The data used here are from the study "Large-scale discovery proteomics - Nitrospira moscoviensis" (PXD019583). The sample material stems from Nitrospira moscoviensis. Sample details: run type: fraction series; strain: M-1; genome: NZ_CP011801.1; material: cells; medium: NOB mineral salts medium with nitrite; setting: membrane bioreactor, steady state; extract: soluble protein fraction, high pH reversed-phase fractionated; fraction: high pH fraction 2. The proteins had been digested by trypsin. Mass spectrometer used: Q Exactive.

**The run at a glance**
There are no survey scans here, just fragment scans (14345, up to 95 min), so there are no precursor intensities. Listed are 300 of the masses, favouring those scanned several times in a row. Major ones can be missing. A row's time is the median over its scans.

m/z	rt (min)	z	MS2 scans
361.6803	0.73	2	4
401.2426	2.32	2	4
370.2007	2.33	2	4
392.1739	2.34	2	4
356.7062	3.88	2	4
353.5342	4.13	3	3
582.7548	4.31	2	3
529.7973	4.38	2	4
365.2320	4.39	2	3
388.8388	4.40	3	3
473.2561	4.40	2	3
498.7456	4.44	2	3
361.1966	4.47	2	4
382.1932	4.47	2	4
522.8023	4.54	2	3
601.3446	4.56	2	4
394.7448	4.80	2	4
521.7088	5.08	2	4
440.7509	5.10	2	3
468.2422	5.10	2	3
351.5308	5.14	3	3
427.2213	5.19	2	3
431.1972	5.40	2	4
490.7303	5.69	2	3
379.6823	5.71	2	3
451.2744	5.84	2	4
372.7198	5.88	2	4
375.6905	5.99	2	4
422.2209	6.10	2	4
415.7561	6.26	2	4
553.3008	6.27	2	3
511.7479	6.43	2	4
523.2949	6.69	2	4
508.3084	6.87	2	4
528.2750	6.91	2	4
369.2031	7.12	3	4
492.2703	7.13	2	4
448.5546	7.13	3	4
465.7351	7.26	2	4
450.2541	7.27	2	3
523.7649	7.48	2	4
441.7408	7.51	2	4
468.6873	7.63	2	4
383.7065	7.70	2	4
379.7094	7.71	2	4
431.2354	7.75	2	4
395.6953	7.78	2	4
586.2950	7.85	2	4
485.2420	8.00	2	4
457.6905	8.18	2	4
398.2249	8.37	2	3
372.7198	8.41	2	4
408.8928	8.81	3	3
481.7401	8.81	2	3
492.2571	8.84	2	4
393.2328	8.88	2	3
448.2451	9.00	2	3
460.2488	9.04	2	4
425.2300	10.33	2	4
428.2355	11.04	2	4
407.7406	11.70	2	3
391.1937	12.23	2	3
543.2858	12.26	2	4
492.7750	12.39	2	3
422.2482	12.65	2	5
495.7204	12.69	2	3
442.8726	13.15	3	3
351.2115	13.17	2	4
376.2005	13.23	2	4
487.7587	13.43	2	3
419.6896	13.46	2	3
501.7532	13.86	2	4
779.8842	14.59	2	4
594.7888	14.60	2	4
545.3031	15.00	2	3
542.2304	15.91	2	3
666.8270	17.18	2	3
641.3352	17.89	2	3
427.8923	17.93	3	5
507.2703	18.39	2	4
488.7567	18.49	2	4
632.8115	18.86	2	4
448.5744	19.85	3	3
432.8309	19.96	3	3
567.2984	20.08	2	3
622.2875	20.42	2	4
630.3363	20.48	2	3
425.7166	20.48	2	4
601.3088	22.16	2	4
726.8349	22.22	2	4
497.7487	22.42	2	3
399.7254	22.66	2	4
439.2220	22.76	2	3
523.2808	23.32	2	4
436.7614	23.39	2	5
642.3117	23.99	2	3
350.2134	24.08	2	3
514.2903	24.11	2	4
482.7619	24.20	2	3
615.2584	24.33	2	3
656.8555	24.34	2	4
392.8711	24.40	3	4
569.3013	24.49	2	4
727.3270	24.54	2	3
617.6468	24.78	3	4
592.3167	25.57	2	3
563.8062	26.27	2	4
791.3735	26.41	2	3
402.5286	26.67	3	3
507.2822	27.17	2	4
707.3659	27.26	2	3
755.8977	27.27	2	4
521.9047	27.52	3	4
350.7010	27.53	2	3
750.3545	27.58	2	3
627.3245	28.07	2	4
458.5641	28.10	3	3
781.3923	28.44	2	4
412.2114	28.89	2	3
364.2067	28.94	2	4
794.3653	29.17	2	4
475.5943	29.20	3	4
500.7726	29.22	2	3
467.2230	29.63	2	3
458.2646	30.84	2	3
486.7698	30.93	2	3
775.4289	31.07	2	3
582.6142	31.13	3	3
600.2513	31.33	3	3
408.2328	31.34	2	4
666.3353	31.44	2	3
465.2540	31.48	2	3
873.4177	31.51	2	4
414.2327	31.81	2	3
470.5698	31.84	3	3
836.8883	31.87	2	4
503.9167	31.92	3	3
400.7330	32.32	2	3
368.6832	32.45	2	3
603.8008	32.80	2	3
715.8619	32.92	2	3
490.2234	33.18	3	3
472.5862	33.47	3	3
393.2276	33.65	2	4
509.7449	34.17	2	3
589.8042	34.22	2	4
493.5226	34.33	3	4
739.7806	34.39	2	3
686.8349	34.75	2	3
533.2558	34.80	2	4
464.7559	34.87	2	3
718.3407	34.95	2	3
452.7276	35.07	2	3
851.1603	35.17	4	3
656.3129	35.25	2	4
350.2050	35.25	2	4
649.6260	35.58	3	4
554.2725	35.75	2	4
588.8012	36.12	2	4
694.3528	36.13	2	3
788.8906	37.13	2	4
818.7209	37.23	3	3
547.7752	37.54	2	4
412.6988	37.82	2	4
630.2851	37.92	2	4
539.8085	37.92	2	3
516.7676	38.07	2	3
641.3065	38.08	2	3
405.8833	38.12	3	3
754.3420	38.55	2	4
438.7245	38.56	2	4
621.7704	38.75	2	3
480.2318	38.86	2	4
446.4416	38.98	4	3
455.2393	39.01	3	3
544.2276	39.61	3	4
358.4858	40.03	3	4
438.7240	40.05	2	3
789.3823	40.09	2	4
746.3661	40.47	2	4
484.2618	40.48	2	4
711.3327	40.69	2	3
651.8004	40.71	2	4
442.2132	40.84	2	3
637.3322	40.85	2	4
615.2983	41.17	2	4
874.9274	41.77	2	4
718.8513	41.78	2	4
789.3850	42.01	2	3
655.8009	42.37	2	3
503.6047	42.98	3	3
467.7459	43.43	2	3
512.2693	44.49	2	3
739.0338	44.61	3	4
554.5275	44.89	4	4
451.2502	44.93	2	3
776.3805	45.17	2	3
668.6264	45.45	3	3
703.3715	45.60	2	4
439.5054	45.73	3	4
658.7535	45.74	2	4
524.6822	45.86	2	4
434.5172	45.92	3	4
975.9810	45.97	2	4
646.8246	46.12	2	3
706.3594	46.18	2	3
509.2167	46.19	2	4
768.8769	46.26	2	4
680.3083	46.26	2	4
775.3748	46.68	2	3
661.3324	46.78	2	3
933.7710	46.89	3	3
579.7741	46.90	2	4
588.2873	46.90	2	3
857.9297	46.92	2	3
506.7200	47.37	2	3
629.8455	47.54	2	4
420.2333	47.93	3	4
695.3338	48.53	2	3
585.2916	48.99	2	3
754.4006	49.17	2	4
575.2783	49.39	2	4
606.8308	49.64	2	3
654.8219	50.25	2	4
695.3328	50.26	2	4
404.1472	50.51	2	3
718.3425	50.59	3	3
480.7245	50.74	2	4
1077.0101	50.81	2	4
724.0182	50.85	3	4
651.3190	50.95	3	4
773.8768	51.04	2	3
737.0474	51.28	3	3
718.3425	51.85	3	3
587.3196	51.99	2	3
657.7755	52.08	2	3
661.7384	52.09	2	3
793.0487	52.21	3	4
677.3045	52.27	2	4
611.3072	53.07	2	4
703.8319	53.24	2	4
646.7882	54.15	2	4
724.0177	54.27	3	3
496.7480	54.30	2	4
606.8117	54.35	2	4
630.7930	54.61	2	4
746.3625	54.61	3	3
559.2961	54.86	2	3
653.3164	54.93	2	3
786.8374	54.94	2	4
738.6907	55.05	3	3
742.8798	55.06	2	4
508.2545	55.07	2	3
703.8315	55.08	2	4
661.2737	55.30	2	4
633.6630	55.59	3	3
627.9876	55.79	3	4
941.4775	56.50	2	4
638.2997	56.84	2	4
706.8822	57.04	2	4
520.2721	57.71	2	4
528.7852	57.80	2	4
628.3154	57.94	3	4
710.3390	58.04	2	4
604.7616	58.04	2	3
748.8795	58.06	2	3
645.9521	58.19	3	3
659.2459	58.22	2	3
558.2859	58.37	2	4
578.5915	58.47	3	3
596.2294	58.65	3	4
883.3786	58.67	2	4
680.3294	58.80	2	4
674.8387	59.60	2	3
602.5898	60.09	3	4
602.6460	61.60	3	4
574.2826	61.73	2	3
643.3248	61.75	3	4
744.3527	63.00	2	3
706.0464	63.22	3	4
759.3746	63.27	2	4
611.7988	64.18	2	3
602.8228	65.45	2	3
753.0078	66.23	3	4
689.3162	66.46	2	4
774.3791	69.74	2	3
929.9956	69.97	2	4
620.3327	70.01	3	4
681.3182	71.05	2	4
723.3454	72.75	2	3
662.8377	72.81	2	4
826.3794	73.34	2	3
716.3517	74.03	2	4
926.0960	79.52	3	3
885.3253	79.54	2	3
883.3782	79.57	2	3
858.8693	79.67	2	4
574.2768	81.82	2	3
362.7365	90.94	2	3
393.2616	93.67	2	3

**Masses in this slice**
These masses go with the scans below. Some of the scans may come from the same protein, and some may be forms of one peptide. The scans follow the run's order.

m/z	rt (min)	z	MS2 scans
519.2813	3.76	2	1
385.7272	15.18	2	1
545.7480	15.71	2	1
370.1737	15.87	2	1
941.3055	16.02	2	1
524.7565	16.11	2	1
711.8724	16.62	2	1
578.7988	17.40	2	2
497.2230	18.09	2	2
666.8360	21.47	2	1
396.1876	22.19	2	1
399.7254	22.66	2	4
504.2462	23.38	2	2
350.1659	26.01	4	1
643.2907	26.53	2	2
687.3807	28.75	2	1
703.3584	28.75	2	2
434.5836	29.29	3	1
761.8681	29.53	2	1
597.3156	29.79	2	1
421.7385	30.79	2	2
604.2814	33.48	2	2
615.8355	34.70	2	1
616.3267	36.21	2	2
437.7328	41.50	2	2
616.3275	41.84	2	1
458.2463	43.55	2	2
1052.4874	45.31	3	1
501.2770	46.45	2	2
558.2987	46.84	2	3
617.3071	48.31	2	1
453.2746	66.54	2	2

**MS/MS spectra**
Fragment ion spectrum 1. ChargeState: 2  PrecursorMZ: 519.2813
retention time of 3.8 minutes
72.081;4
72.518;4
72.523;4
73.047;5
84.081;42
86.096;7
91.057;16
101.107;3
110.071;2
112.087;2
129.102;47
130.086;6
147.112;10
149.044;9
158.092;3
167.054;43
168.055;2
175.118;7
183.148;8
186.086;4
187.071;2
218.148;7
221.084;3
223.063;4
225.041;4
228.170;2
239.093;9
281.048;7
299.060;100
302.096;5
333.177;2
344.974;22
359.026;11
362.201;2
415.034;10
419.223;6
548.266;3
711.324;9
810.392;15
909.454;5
Identified fragments: 72.08 V immonium, 84.08 K-NH3 immonium, 101.11 a1, 129.10 y1-H2O, 130.09 y1-NH3, 147.11 y1, 228.17 b2, 362.20 y4, 419.22 y5, 548.27 y6, 711.32 y7, 810.39 y8, 909.45 y9
ID: KVVYEGGGTK (high)
From: Peptidase C14 caspase domain-containing protein (NITMOv2_3684, A0A0K2GGK9)

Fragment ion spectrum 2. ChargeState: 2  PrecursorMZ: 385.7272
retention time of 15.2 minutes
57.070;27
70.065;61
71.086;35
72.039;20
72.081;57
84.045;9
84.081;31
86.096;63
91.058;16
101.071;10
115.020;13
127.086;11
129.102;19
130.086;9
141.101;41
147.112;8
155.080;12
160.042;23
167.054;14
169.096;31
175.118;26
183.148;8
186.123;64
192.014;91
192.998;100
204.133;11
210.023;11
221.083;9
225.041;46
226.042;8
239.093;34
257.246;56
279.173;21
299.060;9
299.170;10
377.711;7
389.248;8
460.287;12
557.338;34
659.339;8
Identified fragments: 70.07 P immonium, 72.08 V immonium, 86.10 L/I immonium, 175.12 y1, 186.12 a2, 279.17 y5²⁺, 389.25 y3, 460.29 y4, 557.34 y5
ID: NVPATLR (very high)
From: Urease subunit alpha (ureC, A0A0K2G9Q9)

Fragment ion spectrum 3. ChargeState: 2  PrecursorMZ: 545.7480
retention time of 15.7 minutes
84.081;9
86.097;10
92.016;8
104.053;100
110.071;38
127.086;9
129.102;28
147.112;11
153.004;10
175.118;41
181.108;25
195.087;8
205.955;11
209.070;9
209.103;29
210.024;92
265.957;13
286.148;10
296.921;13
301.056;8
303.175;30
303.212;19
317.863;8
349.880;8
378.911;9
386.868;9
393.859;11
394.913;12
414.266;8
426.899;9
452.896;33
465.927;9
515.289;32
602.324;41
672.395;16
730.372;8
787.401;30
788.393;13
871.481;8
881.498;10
Identified fragments: 104.05 M immonium, 175.12 y1, 515.29 y5, 602.32 y6, 730.37 y7, 787.40 y8
ID: DGMGQSPAATR (very high)
From: Urease subunit alpha (ureC, A0A0K2G9Q9)

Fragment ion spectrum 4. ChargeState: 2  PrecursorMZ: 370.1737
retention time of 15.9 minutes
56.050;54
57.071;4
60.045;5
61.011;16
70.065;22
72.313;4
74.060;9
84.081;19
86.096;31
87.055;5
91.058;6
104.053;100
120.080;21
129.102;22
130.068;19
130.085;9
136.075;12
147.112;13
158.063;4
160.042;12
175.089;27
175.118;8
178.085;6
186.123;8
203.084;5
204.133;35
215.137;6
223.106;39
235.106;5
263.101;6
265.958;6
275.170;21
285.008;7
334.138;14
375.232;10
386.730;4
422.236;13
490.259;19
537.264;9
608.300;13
Identified fragments: 84.08 K-NH3 immonium, 104.05 M immonium, 120.08 F immonium, 129.10 y1-H2O, 130.09 y1-NH3, 147.11 y1, 175.09 a2, 186.12 y2-H2O, 203.08 b2, 204.13 y2, 235.11 DF-CO internal, 263.10 DF internal, 275.17 y3, 334.14 ADF internal, 422.24 y4, 537.26 y5, 608.30 y6
ID: MADFAGK (very high)
From: ATP-citrate lyase, beta subunit (aclB, A0A0K2G827)

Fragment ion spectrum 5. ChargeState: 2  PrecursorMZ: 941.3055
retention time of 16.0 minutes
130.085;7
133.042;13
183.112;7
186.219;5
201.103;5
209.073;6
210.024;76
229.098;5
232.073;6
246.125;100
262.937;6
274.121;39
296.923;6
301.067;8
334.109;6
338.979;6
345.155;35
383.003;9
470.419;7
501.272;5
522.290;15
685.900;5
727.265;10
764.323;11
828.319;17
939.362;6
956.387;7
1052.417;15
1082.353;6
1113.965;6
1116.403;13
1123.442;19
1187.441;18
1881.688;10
Identified fragments: -
ID: none found

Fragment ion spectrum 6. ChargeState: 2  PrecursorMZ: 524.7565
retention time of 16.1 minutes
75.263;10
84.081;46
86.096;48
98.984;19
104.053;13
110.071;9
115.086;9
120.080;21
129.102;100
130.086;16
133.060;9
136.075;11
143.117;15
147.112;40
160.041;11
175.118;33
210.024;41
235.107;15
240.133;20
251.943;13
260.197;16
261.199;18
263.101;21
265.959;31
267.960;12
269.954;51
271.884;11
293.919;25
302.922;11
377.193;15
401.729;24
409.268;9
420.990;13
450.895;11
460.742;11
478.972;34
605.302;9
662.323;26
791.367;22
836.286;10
Identified fragments: 84.08 K-NH3 immonium, 86.10 L/I immonium, 104.05 M immonium, 175.12 y1, 240.13 b2-H2O, 377.19 y3, 605.30 y5, 662.32 y6, 791.37 y7
ID: EKEGLDAMR (very high)
From: ATP-citrate lyase, beta subunit (aclB, A0A0K2G827)

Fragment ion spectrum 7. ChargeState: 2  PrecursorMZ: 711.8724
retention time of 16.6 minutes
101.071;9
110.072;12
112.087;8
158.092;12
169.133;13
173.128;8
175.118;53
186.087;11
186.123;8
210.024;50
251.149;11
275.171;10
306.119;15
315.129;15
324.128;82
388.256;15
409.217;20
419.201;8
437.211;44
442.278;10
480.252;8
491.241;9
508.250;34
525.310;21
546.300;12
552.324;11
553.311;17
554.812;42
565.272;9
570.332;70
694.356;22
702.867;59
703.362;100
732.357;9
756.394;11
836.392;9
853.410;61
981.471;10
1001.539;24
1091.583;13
Identified fragments: 101.07 a1, 112.09 R-NH3 immonium, 158.09 a2, 175.12 y1, 186.09 b2, 315.13 b3, 442.28 y4, 491.24 b9²⁺, 546.30 y10-NH3²⁺, 553.31 y5-NH3, 554.81 y10²⁺, 570.33 y5, 702.87 precursor-H2O²⁺, 703.36 precursor-NH3²⁺, 756.39 y7, 836.39 b8-NH3, 853.41 b8, 981.47 b9, 1091.58 y10-NH3
ID: QGEPVRADQPVAR (very high)
From: KOW domain-containing protein (NITMOv2_3301, A0A0K2GFR2)

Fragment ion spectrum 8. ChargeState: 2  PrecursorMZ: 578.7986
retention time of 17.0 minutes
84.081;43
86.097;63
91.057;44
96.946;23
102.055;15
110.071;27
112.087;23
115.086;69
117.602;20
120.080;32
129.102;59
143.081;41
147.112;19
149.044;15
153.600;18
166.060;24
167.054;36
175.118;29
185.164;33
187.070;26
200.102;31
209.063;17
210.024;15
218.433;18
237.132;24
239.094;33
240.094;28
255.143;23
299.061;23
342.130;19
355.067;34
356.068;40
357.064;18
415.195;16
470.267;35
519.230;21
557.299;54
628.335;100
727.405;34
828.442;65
Identified fragments: 102.06 E immonium, 112.09 R-NH3 immonium, 115.09 a2, 143.08 b2, 175.12 y1, 200.10 b3, 255.14 y2-NH3, 470.27 y4, 557.30 y5, 628.34 y6, 727.41 y7, 828.44 y8
ID: AAGETVASPTPR (very high)
From: Ribulose-phosphate 3-epimerase (cbbE, A0A0K2G709)

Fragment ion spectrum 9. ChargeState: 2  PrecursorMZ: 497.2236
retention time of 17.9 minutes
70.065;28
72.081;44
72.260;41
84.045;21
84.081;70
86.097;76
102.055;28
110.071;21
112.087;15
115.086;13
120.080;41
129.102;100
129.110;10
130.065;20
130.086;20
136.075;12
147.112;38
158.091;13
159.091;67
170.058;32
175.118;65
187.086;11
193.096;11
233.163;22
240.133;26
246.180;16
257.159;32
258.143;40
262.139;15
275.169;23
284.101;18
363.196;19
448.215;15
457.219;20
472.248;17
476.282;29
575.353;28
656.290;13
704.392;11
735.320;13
Identified fragments: -
ID: no confident match

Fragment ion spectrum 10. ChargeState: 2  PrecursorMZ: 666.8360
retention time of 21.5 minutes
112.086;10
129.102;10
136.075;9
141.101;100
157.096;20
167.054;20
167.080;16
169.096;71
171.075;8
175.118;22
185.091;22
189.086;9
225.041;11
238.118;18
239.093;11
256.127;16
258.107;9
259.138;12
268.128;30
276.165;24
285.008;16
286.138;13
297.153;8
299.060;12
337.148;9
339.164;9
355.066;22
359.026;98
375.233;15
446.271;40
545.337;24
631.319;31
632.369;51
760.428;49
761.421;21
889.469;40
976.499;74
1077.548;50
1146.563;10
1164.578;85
Identified fragments: 112.09 R-NH3 immonium, 141.10 a2, 157.10 PS-CO internal, 167.08 PS-H2O internal, 169.10 b2, 171.08 ST-H2O internal, 175.12 y1, 185.09 PS internal, 189.09 ST internal, 238.12 b3-H2O, 256.13 b3, 258.11 EQ internal, 259.14 y2-NH3, 268.13 PST-H2O internal, 276.17 y2, 286.14 PST internal, 339.16 b4-H2O, 375.23 y3, 446.27 y4, 545.34 y5, 631.32 y12²⁺, 632.37 y6, 760.43 y7, 889.47 y8, 976.50 y9, 1077.55 y10, 1146.56 y11-H2O, 1164.58 y11
ID: APSTSEQSVAVTR (very high)
From: Uncharacterized protein (NITMOv2_2497, A0A0K2GD88)

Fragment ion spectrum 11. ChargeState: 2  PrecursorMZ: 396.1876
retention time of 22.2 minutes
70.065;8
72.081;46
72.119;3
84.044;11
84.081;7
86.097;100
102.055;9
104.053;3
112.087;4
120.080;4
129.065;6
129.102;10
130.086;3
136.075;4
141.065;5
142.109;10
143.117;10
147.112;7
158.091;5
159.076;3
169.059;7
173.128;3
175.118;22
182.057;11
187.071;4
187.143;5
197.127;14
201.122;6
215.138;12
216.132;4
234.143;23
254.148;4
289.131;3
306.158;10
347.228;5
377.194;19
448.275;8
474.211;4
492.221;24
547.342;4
Identified fragments: 84.04 E-H2O immonium, 86.10 L/I immonium, 102.06 a1, 104.05 M immonium, 112.09 R-NH3 immonium, 158.09 y1-NH3, 159.08 a2, 169.06 b2-H2O, 175.12 y1, 187.07 b2, 289.13 y2-NH3, 306.16 y2, 377.19 y3, 474.21 y4-H2O, 492.22 y4
ID: EGLDAMR (very high)
From: ATP-citrate lyase, beta subunit (aclB, A0A0K2G827)

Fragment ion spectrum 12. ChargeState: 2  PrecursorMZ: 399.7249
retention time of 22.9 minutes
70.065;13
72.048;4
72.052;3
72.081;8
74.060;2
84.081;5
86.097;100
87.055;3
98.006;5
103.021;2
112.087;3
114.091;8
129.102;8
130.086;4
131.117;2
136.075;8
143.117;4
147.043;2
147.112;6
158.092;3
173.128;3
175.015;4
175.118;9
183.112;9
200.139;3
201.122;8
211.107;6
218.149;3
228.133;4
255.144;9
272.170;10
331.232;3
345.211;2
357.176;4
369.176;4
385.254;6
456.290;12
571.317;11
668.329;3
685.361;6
Identified fragments: 70.07 P immonium, 86.10 L/I immonium, 87.06 N immonium, 112.09 R-NH3 immonium, 158.09 y1-NH3, 175.12 y1, 200.14 a2, 211.11 b2-NH3, 228.13 b2, 255.14 y2-NH3, 272.17 y2, 385.25 y3, 456.29 y4, 571.32 y5, 668.33 y6-NH3, 685.36 y6
ID: LNDALPR (very high)
From: Urease subunit alpha (ureC, A0A0K2G9Q9)

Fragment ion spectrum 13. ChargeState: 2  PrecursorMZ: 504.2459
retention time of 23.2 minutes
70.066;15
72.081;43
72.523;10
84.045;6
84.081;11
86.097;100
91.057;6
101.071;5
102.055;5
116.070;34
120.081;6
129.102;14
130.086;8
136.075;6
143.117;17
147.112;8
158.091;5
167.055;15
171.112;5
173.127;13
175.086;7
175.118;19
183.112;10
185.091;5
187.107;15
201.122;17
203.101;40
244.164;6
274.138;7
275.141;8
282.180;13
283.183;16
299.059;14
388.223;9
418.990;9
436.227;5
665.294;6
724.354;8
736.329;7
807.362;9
Identified fragments: 86.10 L/I immonium, 120.08 F immonium, 158.09 y1-NH3, 173.13 a2, 175.12 y1, 183.11 b2-H2O, 201.12 b2, 244.16 a3, 436.23 y3, 665.29 y5, 736.33 y6, 807.36 y7
ID: LSAANDNFR (very high)
From: Urease subunit alpha (ureC, A0A0K2G9Q9)

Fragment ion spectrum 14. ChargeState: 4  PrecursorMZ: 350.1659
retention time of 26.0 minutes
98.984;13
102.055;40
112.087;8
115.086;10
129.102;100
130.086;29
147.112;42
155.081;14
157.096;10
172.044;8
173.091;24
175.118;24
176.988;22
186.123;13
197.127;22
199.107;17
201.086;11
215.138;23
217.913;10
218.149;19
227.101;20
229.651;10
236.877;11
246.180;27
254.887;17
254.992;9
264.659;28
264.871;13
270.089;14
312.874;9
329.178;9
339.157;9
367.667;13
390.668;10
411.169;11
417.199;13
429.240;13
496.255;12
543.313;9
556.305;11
Identified fragments: -
ID: unassigned

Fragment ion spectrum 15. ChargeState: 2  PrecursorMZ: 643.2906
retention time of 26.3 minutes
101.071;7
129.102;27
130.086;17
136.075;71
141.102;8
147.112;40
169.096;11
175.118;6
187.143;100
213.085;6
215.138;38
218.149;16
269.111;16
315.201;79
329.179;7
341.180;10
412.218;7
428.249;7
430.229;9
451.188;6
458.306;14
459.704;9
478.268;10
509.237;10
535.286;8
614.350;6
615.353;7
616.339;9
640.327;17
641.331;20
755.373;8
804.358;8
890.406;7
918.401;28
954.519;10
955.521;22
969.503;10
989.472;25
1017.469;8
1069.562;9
Identified fragments: 136.08 Y immonium, 269.11 y2, 451.19 b8-NH3²⁺, 459.70 b8²⁺, 509.24 b9²⁺, 804.36 b7, 890.41 a8, 918.40 b8, 989.47 a9, 1017.47 b9
ID: RPGEYSNNVYS (low)
From: Putative Signal peptide peptidase SppA (NITMOv2_3323, A0A0K2GFI8), if the peptide is right

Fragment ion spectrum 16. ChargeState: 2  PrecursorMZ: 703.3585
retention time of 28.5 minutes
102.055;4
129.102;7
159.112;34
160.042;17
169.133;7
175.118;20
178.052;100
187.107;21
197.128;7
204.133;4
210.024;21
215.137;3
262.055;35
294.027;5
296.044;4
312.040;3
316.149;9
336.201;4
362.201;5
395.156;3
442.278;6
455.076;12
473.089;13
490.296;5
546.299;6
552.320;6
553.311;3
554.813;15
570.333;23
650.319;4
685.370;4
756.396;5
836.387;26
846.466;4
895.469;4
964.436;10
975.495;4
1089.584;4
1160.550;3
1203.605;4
Compared with scan 7, the neutral mass is about 17.03 Da lighter. The peaks in common include scan 7's y1, y4, y5, y7 and y10²⁺. Moved by the same mass: that scan's b8 to 836.39, b9 to 964.44.
Identified fragments: 102.06 E immonium, 175.12 y1, 395.16 b4, 442.28 y4, 546.30 y10-NH3²⁺, 553.31 y5-NH3, 554.81 y10²⁺, 570.33 y5, 650.32 b6, 685.37 y6, 756.40 y7, 836.39 b8, 895.47 y8-NH3, 964.44 b9, 1160.55 b11
ID: [-17.0265]-QGEPVRADQPVAR (very high)
From: KOW domain-containing protein (NITMOv2_3301, A0A0K2GFR2)
Another precursor seems to contribute: SVELEENLKGTGK (2+, m/z 702.37): 187.11 b2, 204.13 y2, 316.15 b3, 362.20 y4, 490.30 y5, 846.47 y8

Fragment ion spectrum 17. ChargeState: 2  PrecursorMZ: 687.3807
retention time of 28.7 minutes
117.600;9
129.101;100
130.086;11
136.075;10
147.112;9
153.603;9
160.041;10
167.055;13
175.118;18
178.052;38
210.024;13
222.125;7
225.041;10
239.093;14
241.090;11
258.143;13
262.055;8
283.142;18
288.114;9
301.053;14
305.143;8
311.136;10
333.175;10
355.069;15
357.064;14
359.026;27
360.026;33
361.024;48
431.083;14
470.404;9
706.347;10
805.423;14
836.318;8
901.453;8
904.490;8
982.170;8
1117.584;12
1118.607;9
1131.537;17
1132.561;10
Identified fragments: 129.10 y1-H2O, 130.09 y1-NH3, 147.11 y1, 258.14 y2-H2O, 805.42 y7, 904.49 y8
ID: KQNVVVTSLEEK (moderate)
From: Type IV pilus biogenesis protein PilC (pilC, A0A0K2G7Z0), if the peptide is right

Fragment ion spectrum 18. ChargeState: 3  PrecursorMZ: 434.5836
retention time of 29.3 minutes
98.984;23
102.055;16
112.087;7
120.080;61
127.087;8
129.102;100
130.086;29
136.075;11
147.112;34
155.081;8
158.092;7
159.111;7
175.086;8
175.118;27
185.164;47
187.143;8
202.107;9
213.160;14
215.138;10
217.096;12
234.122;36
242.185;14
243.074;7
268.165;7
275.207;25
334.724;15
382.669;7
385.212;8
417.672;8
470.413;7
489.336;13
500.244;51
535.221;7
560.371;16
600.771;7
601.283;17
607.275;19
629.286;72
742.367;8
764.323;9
Identified fragments: 102.06 E immonium, 112.09 R-NH3 immonium, 127.09 b2-NH3²⁺, 129.10 y1-H2O, 130.09 y1-NH3, 147.11 y1, 275.21 y2, 385.21 b3, 489.34 y4, 500.24 b4, 560.37 y5, 629.29 b5, 742.37 b6
ID: RLDDEIATIKK (very high)
From: HTH HARE-type domain-containing protein (NITMOv2_0042, A0A0K2G697)

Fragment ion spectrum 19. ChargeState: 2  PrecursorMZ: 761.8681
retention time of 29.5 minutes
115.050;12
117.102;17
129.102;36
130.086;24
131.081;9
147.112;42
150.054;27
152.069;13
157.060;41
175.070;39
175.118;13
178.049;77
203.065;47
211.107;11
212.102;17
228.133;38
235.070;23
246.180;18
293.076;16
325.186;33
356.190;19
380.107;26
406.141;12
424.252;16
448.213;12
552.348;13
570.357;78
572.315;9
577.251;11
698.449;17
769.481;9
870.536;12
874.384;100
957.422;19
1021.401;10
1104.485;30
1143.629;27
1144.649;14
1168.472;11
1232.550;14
Identified fragments: -
ID: no confident match

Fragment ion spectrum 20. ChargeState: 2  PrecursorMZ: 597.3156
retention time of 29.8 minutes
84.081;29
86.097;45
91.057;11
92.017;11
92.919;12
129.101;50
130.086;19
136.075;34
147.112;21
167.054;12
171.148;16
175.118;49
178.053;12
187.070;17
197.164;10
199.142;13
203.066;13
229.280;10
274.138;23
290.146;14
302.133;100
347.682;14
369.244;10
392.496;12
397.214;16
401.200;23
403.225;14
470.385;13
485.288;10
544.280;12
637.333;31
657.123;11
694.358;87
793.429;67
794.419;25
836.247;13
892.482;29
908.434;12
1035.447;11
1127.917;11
Identified fragments: 86.10 L/I immonium, 171.15 VV-CO internal, 175.12 y1, 199.14 VV internal, 203.07 b2, 274.14 a3, 290.15 y2, 302.13 b3, 347.68 y6²⁺, 397.21 y7²⁺, 401.20 b4, 403.23 y3, 637.33 y5, 694.36 y6, 793.43 y7, 892.48 y8
ID: SDVVVGPHLDR (very high)
From: Uncharacterized protein (NITMOv2_0781, A0A0K2G9D2)

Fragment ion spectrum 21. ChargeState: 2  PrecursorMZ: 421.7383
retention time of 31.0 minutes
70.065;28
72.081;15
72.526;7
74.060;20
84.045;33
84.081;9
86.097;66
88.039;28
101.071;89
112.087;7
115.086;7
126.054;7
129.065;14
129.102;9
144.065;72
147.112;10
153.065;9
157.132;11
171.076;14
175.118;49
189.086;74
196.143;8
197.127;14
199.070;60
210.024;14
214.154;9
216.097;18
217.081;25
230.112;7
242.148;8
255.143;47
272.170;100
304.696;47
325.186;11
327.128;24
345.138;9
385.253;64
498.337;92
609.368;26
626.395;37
Identified fragments: 70.07 P immonium, 74.06 T immonium, 84.05 Q-NH3 immonium, 86.10 L/I immonium, 88.04 a1, 101.07 Q immonium, 112.09 R-NH3 immonium, 175.12 y1, 189.09 a2, 199.07 b2-H2O, 214.15 QL-CO internal, 217.08 b2, 230.11 TQ internal, 242.15 QL internal, 255.14 y2-NH3, 272.17 y2, 327.13 b3-H2O, 345.14 b3, 385.25 y3, 498.34 y4, 609.37 y5-NH3, 626.40 y5
ID: DTQLLPR (very high)
From: Peptidase C14 caspase domain-containing protein (NITMOv2_3684, A0A0K2GGK9)

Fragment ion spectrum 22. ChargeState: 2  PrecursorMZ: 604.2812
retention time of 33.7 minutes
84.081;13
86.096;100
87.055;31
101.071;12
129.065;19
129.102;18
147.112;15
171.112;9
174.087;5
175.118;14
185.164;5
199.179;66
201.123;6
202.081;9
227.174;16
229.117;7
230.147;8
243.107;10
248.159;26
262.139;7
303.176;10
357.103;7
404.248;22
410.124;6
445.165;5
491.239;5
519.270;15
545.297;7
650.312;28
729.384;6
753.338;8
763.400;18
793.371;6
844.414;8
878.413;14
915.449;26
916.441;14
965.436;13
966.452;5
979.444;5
Identified fragments: 84.08 K-NH3 immonium, 86.10 L/I immonium, 87.06 N immonium, 101.07 a2, 129.07 b2, 129.10 y1-H2O, 147.11 y1, 174.09 NS-CO internal, 201.12 VT internal, 202.08 NS internal, 229.12 DL internal, 230.15 y2-H2O, 243.11 b3, 248.16 y2, 404.25 y4, 445.17 b5, 519.27 y5, 650.31 y6, 763.40 y7
ID: AGNSDLMDGVTK (very high)
From: Urease subunit alpha (ureC, A0A0K2G9Q9)

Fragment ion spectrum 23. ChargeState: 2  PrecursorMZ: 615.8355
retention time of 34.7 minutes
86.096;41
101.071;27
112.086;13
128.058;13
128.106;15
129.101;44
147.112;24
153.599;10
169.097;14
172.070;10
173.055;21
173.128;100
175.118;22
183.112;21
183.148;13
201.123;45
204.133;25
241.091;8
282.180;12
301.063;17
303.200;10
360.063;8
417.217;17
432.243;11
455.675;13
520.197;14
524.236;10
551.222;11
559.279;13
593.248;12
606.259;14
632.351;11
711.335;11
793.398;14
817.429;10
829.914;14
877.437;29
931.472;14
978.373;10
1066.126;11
Identified fragments: 101.07 Q immonium, 129.10 y1-H2O, 147.11 y1, 173.13 a2, 183.11 b2-H2O, 201.12 b2, 204.13 y2, 282.18 b3-H2O, 303.20 y3, 432.24 y4, 632.35 y6, 817.43 y8, 931.47 y9
ID: VTVNGQTVEVGK (very high)
From: Zinc metalloprotease (ecfE, A0A0K2GA62)

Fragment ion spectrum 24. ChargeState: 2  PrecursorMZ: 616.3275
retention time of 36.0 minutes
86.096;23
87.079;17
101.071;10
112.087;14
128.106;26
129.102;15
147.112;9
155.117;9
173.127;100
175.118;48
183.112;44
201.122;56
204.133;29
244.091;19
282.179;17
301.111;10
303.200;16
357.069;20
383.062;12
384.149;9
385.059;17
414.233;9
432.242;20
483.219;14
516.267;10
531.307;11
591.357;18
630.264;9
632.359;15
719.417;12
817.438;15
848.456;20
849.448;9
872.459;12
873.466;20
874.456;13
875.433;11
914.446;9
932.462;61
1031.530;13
Against scan 23, this peptide measures about 0.98 Da heavier. The peaks in common include scan 23's b2, y1, y2, y3, y4, y6 and y8. Moved by the same mass: that scan's y9 to 932.46.
Identified fragments: 101.07 Q immonium, 129.10 y1-H2O, 147.11 y1, 173.13 a2, 183.11 b2-H2O, 201.12 b2, 204.13 y2, 282.18 b3-H2O, 301.11 N[+0.9840]GQ internal, 303.20 y3, 414.23 y4-H2O, 432.24 y4, 516.27 y10²⁺, 531.31 y5, 632.36 y6, 817.44 y8, 914.45 y9-H2O, 932.46 y9, 1031.53 y10
ID: VTVN[+0.9840]GQTVEVGK (very high)
From: Zinc metalloprotease (ecfE, A0A0K2GA62)

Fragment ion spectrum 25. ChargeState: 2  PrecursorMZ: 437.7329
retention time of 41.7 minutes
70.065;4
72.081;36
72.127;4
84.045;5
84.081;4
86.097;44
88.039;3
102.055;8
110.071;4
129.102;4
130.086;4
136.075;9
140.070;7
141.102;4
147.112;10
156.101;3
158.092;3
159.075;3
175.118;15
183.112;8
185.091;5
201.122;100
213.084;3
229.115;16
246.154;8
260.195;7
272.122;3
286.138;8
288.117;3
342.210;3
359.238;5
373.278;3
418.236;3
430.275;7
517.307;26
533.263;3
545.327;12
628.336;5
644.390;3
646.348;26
Identified fragments: 84.05 E-H2O immonium, 86.10 L/I immonium, 88.04 a1, 102.06 E immonium, 158.09 y1-NH3, 159.08 SA internal, 175.12 y1, 201.12 a2, 229.12 b2, 246.15 y2, 288.12 ESA internal, 342.21 y3-NH3, 359.24 y3, 430.28 y4, 517.31 y5, 628.34 y6-H2O, 646.35 y6
ID: DLESALAR (very high)
From: Peptidase C14 caspase domain-containing protein (NITMOv2_3684, A0A0K2GGK9)

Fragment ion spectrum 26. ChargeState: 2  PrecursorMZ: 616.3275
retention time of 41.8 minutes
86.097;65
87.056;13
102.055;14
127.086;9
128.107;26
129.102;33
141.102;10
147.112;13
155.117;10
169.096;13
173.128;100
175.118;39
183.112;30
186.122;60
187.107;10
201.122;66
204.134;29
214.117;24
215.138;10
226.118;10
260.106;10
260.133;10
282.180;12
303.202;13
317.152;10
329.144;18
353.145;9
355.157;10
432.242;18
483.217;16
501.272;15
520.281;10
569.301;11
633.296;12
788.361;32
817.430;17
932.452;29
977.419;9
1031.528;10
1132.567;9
Same precursor as scan 24, but 6 min later. The peaks in common include that scan's b2, y1, y2, y3, y4, y8, y9 and y10.
Identified fragments: 102.06 E immonium, 129.10 y1-H2O, 147.11 y1, 173.13 a2, 183.11 b2-H2O, 186.12 y2-H2O, 187.11 y2-NH3, 201.12 b2, 204.13 y2, 282.18 b3-H2O, 303.20 y3, 432.24 y4, 817.43 y8, 932.45 y9, 1031.53 y10, 1132.57 y11
ID: VTVN[+0.9840]GQTVEVGK (very high)
From: Zinc metalloprotease (ecfE, A0A0K2GA62)

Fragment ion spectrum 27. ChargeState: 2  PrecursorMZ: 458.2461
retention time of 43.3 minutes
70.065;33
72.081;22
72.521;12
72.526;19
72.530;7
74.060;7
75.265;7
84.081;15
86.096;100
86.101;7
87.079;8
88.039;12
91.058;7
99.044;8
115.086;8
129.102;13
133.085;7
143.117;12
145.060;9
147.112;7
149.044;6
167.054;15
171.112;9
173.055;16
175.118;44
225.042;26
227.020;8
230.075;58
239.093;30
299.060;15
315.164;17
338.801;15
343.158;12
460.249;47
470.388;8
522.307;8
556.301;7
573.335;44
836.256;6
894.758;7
Identified fragments: 86.10 L/I immonium, 88.04 a1, 143.12 GL-CO internal, 145.06 a2, 171.11 GL internal, 173.06 b2, 175.12 y1, 230.08 b3, 315.16 a4, 343.16 b4, 460.25 y4, 556.30 y5-NH3, 573.34 y5
ID: DGGLIGIDR (very high)
From: GTP 3',8-cyclase (moaA, A0A0K2GA69)

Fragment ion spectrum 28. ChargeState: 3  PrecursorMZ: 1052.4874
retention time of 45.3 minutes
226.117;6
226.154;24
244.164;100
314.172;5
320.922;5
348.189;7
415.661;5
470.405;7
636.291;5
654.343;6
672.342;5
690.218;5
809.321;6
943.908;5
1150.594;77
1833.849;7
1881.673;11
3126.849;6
Identified fragments: -
ID: unknown

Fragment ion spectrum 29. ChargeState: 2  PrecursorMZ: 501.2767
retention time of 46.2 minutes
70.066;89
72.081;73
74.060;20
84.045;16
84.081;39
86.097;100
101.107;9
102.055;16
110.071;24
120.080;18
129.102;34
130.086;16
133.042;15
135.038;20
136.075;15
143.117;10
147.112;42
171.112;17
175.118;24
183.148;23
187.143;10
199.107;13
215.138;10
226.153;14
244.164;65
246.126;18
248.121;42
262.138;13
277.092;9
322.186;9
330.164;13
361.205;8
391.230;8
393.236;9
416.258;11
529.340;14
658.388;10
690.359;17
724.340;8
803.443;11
Identified fragments: 70.07 P immonium, 72.08 V immonium, 74.06 a1, 84.08 K-NH3 immonium, 86.10 L/I immonium, 101.11 K immonium, 129.10 y1-H2O, 130.09 y1-NH3, 147.11 y1, 171.11 a2, 187.14 LT-CO internal, 199.11 b2, 215.14 LT internal, 262.14 y2, 330.16 LTD internal, 361.21 y3, 690.36 y6, 803.44 y7
ID: TPLTDIVDK (very high)
From: ATP-citrate lyase, beta subunit (aclB, A0A0K2G827)

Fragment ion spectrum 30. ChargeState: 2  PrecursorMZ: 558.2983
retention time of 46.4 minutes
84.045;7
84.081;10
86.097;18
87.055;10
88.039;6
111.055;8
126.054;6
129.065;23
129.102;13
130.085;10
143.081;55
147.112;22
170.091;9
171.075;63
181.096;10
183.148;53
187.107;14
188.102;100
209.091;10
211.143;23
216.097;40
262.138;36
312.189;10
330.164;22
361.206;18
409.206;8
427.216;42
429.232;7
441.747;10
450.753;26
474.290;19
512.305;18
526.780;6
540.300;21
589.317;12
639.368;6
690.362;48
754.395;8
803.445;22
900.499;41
Relative to scan 29, this peptide measures about 114.04 Da heavier. Recurring here: that scan's y1, y2, y3, y6 and y7.
Identified fragments: 84.08 K-NH3 immonium, 86.10 L/I immonium, 87.06 a1, 88.04 D immonium, 129.10 y1-H2O, 130.09 y1-NH3, 147.11 y1, 183.15 PL-CO internal, 188.10 a2, 211.14 PL internal, 216.10 b2, 262.14 y2, 312.19 TPL internal, 330.16 LTD internal, 361.21 y3, 409.21 b4-NH3, 427.22 PLTD internal, 429.23 TDIV internal, 441.75 y8-H2O²⁺, 450.75 y8²⁺, 474.29 y4, 540.30 PLTDI internal, 589.32 y5, 639.37 PLTDIV internal, 690.36 y6, 803.45 y7, 900.50 y8
ID: NTPLTDIVDK (very high)
From: ATP-citrate lyase, beta subunit (aclB, A0A0K2G827)

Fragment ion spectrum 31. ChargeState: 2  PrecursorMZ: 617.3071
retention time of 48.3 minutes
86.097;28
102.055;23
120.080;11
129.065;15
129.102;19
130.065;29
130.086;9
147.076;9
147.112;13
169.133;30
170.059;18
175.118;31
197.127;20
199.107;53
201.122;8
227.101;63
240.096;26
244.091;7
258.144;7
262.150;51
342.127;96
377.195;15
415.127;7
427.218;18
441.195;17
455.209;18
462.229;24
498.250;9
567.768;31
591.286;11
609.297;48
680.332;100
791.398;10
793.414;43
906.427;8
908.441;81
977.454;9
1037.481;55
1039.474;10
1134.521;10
Identified fragments: 86.10 L/I immonium, 102.06 E immonium, 120.08 F immonium, 169.13 a2, 175.12 y1, 197.13 b2, 199.11 PE-CO internal, 227.10 PE internal, 262.15 y2, 342.13 PED internal, 441.20 b4, 455.21 PEDI internal, 462.23 y4, 567.77 y10²⁺, 591.29 y5-H2O, 609.30 y5, 680.33 y6, 793.41 y7, 908.44 y8, 1037.48 y9
ID: VPEDIAFAESR (very high)
From: Urease subunit alpha (ureC, A0A0K2G9Q9)

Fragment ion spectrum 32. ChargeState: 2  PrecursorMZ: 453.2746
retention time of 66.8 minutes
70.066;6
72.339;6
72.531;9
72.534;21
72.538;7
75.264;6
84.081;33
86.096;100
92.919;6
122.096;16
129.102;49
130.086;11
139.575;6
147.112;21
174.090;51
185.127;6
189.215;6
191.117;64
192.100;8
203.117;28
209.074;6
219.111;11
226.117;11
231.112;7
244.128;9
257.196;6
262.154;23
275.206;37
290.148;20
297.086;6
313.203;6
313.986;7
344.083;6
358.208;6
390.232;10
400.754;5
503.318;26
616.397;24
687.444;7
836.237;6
Identified fragments: -
ID: no confident match

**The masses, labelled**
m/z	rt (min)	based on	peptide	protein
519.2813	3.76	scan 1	KVVYEGGGTK	Peptidase C14 caspase domain-containing protein (A0A0K2GGK9)
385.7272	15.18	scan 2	NVPATLR	ureC
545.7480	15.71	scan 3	DGMGQSPAATR	ureC
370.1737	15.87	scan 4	MADFAGK	aclB
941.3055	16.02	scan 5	unknown	-
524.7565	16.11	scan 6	EKEGLDAMR	aclB
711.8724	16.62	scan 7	QGEPVRADQPVAR	KOW domain-containing protein (A0A0K2GFR2)
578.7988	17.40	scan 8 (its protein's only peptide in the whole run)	AAGETVASPTPR	cbbE (rests on one peptide)
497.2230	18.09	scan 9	unknown	-
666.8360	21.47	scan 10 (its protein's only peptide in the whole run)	APSTSEQSVAVTR	Uncharacterized protein (A0A0K2GD88) (rests on one peptide)
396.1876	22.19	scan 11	EGLDAMR	aclB
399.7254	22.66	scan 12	LNDALPR	ureC
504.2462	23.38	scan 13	LSAANDNFR	ureC
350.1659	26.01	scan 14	unknown	-
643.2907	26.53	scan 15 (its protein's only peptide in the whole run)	RPGEYSNNVYS (only a guess)	Putative Signal peptide peptidase SppA (A0A0K2GFI8), if the peptide is right (rests on one peptide)
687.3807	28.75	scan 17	KQNVVVTSLEEK (uncertain)	pilC, if the peptide is right
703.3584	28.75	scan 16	[-17.0265]-QGEPVRADQPVAR	KOW domain-containing protein (A0A0K2GFR2)
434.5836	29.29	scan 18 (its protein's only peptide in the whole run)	RLDDEIATIKK	HTH HARE-type domain-containing protein (A0A0K2G697) (rests on one peptide)
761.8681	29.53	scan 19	unknown	-
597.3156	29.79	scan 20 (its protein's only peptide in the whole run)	SDVVVGPHLDR	Uncharacterized protein (A0A0K2G9D2) (rests on one peptide)
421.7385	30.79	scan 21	DTQLLPR	Peptidase C14 caspase domain-containing protein (A0A0K2GGK9)
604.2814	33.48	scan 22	AGNSDLMDGVTK	ureC
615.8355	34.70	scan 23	VTVNGQTVEVGK	ecfE
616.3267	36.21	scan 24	VTVN[+0.9840]GQTVEVGK	ecfE
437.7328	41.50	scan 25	DLESALAR	Peptidase C14 caspase domain-containing protein (A0A0K2GGK9)
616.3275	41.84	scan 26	VTVN[+0.9840]GQTVEVGK	ecfE
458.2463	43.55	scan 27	DGGLIGIDR	moaA
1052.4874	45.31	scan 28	unknown	-
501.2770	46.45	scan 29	TPLTDIVDK	aclB
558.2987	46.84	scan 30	NTPLTDIVDK	aclB
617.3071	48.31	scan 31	VPEDIAFAESR	ureC
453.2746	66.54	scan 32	unknown	-

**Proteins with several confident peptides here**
- Scans 1, 21 and 25: 3 peptides of Peptidase C14 caspase domain-containing protein (NITMOv2_3684, A0A0K2GGK9). These scans cover residues 95-104, 390-396 and 488-495 of its 630 residues.
- Scans 2, 3, 12, 13, 22 and 31: 6 peptides of Urease subunit alpha (ureC, A0A0K2G9Q9). These scans cover residues 52-62, 100-111, 329-339, 399-407, 508-514 and 535-541 of its 575 residues.
- Scans 4, 6, 11, 29 and 30: 5 peptides of ATP-citrate lyase, beta subunit (aclB, A0A0K2G827). These scans cover residues 168-174, 362-370 and 385-394 of its 398 residues.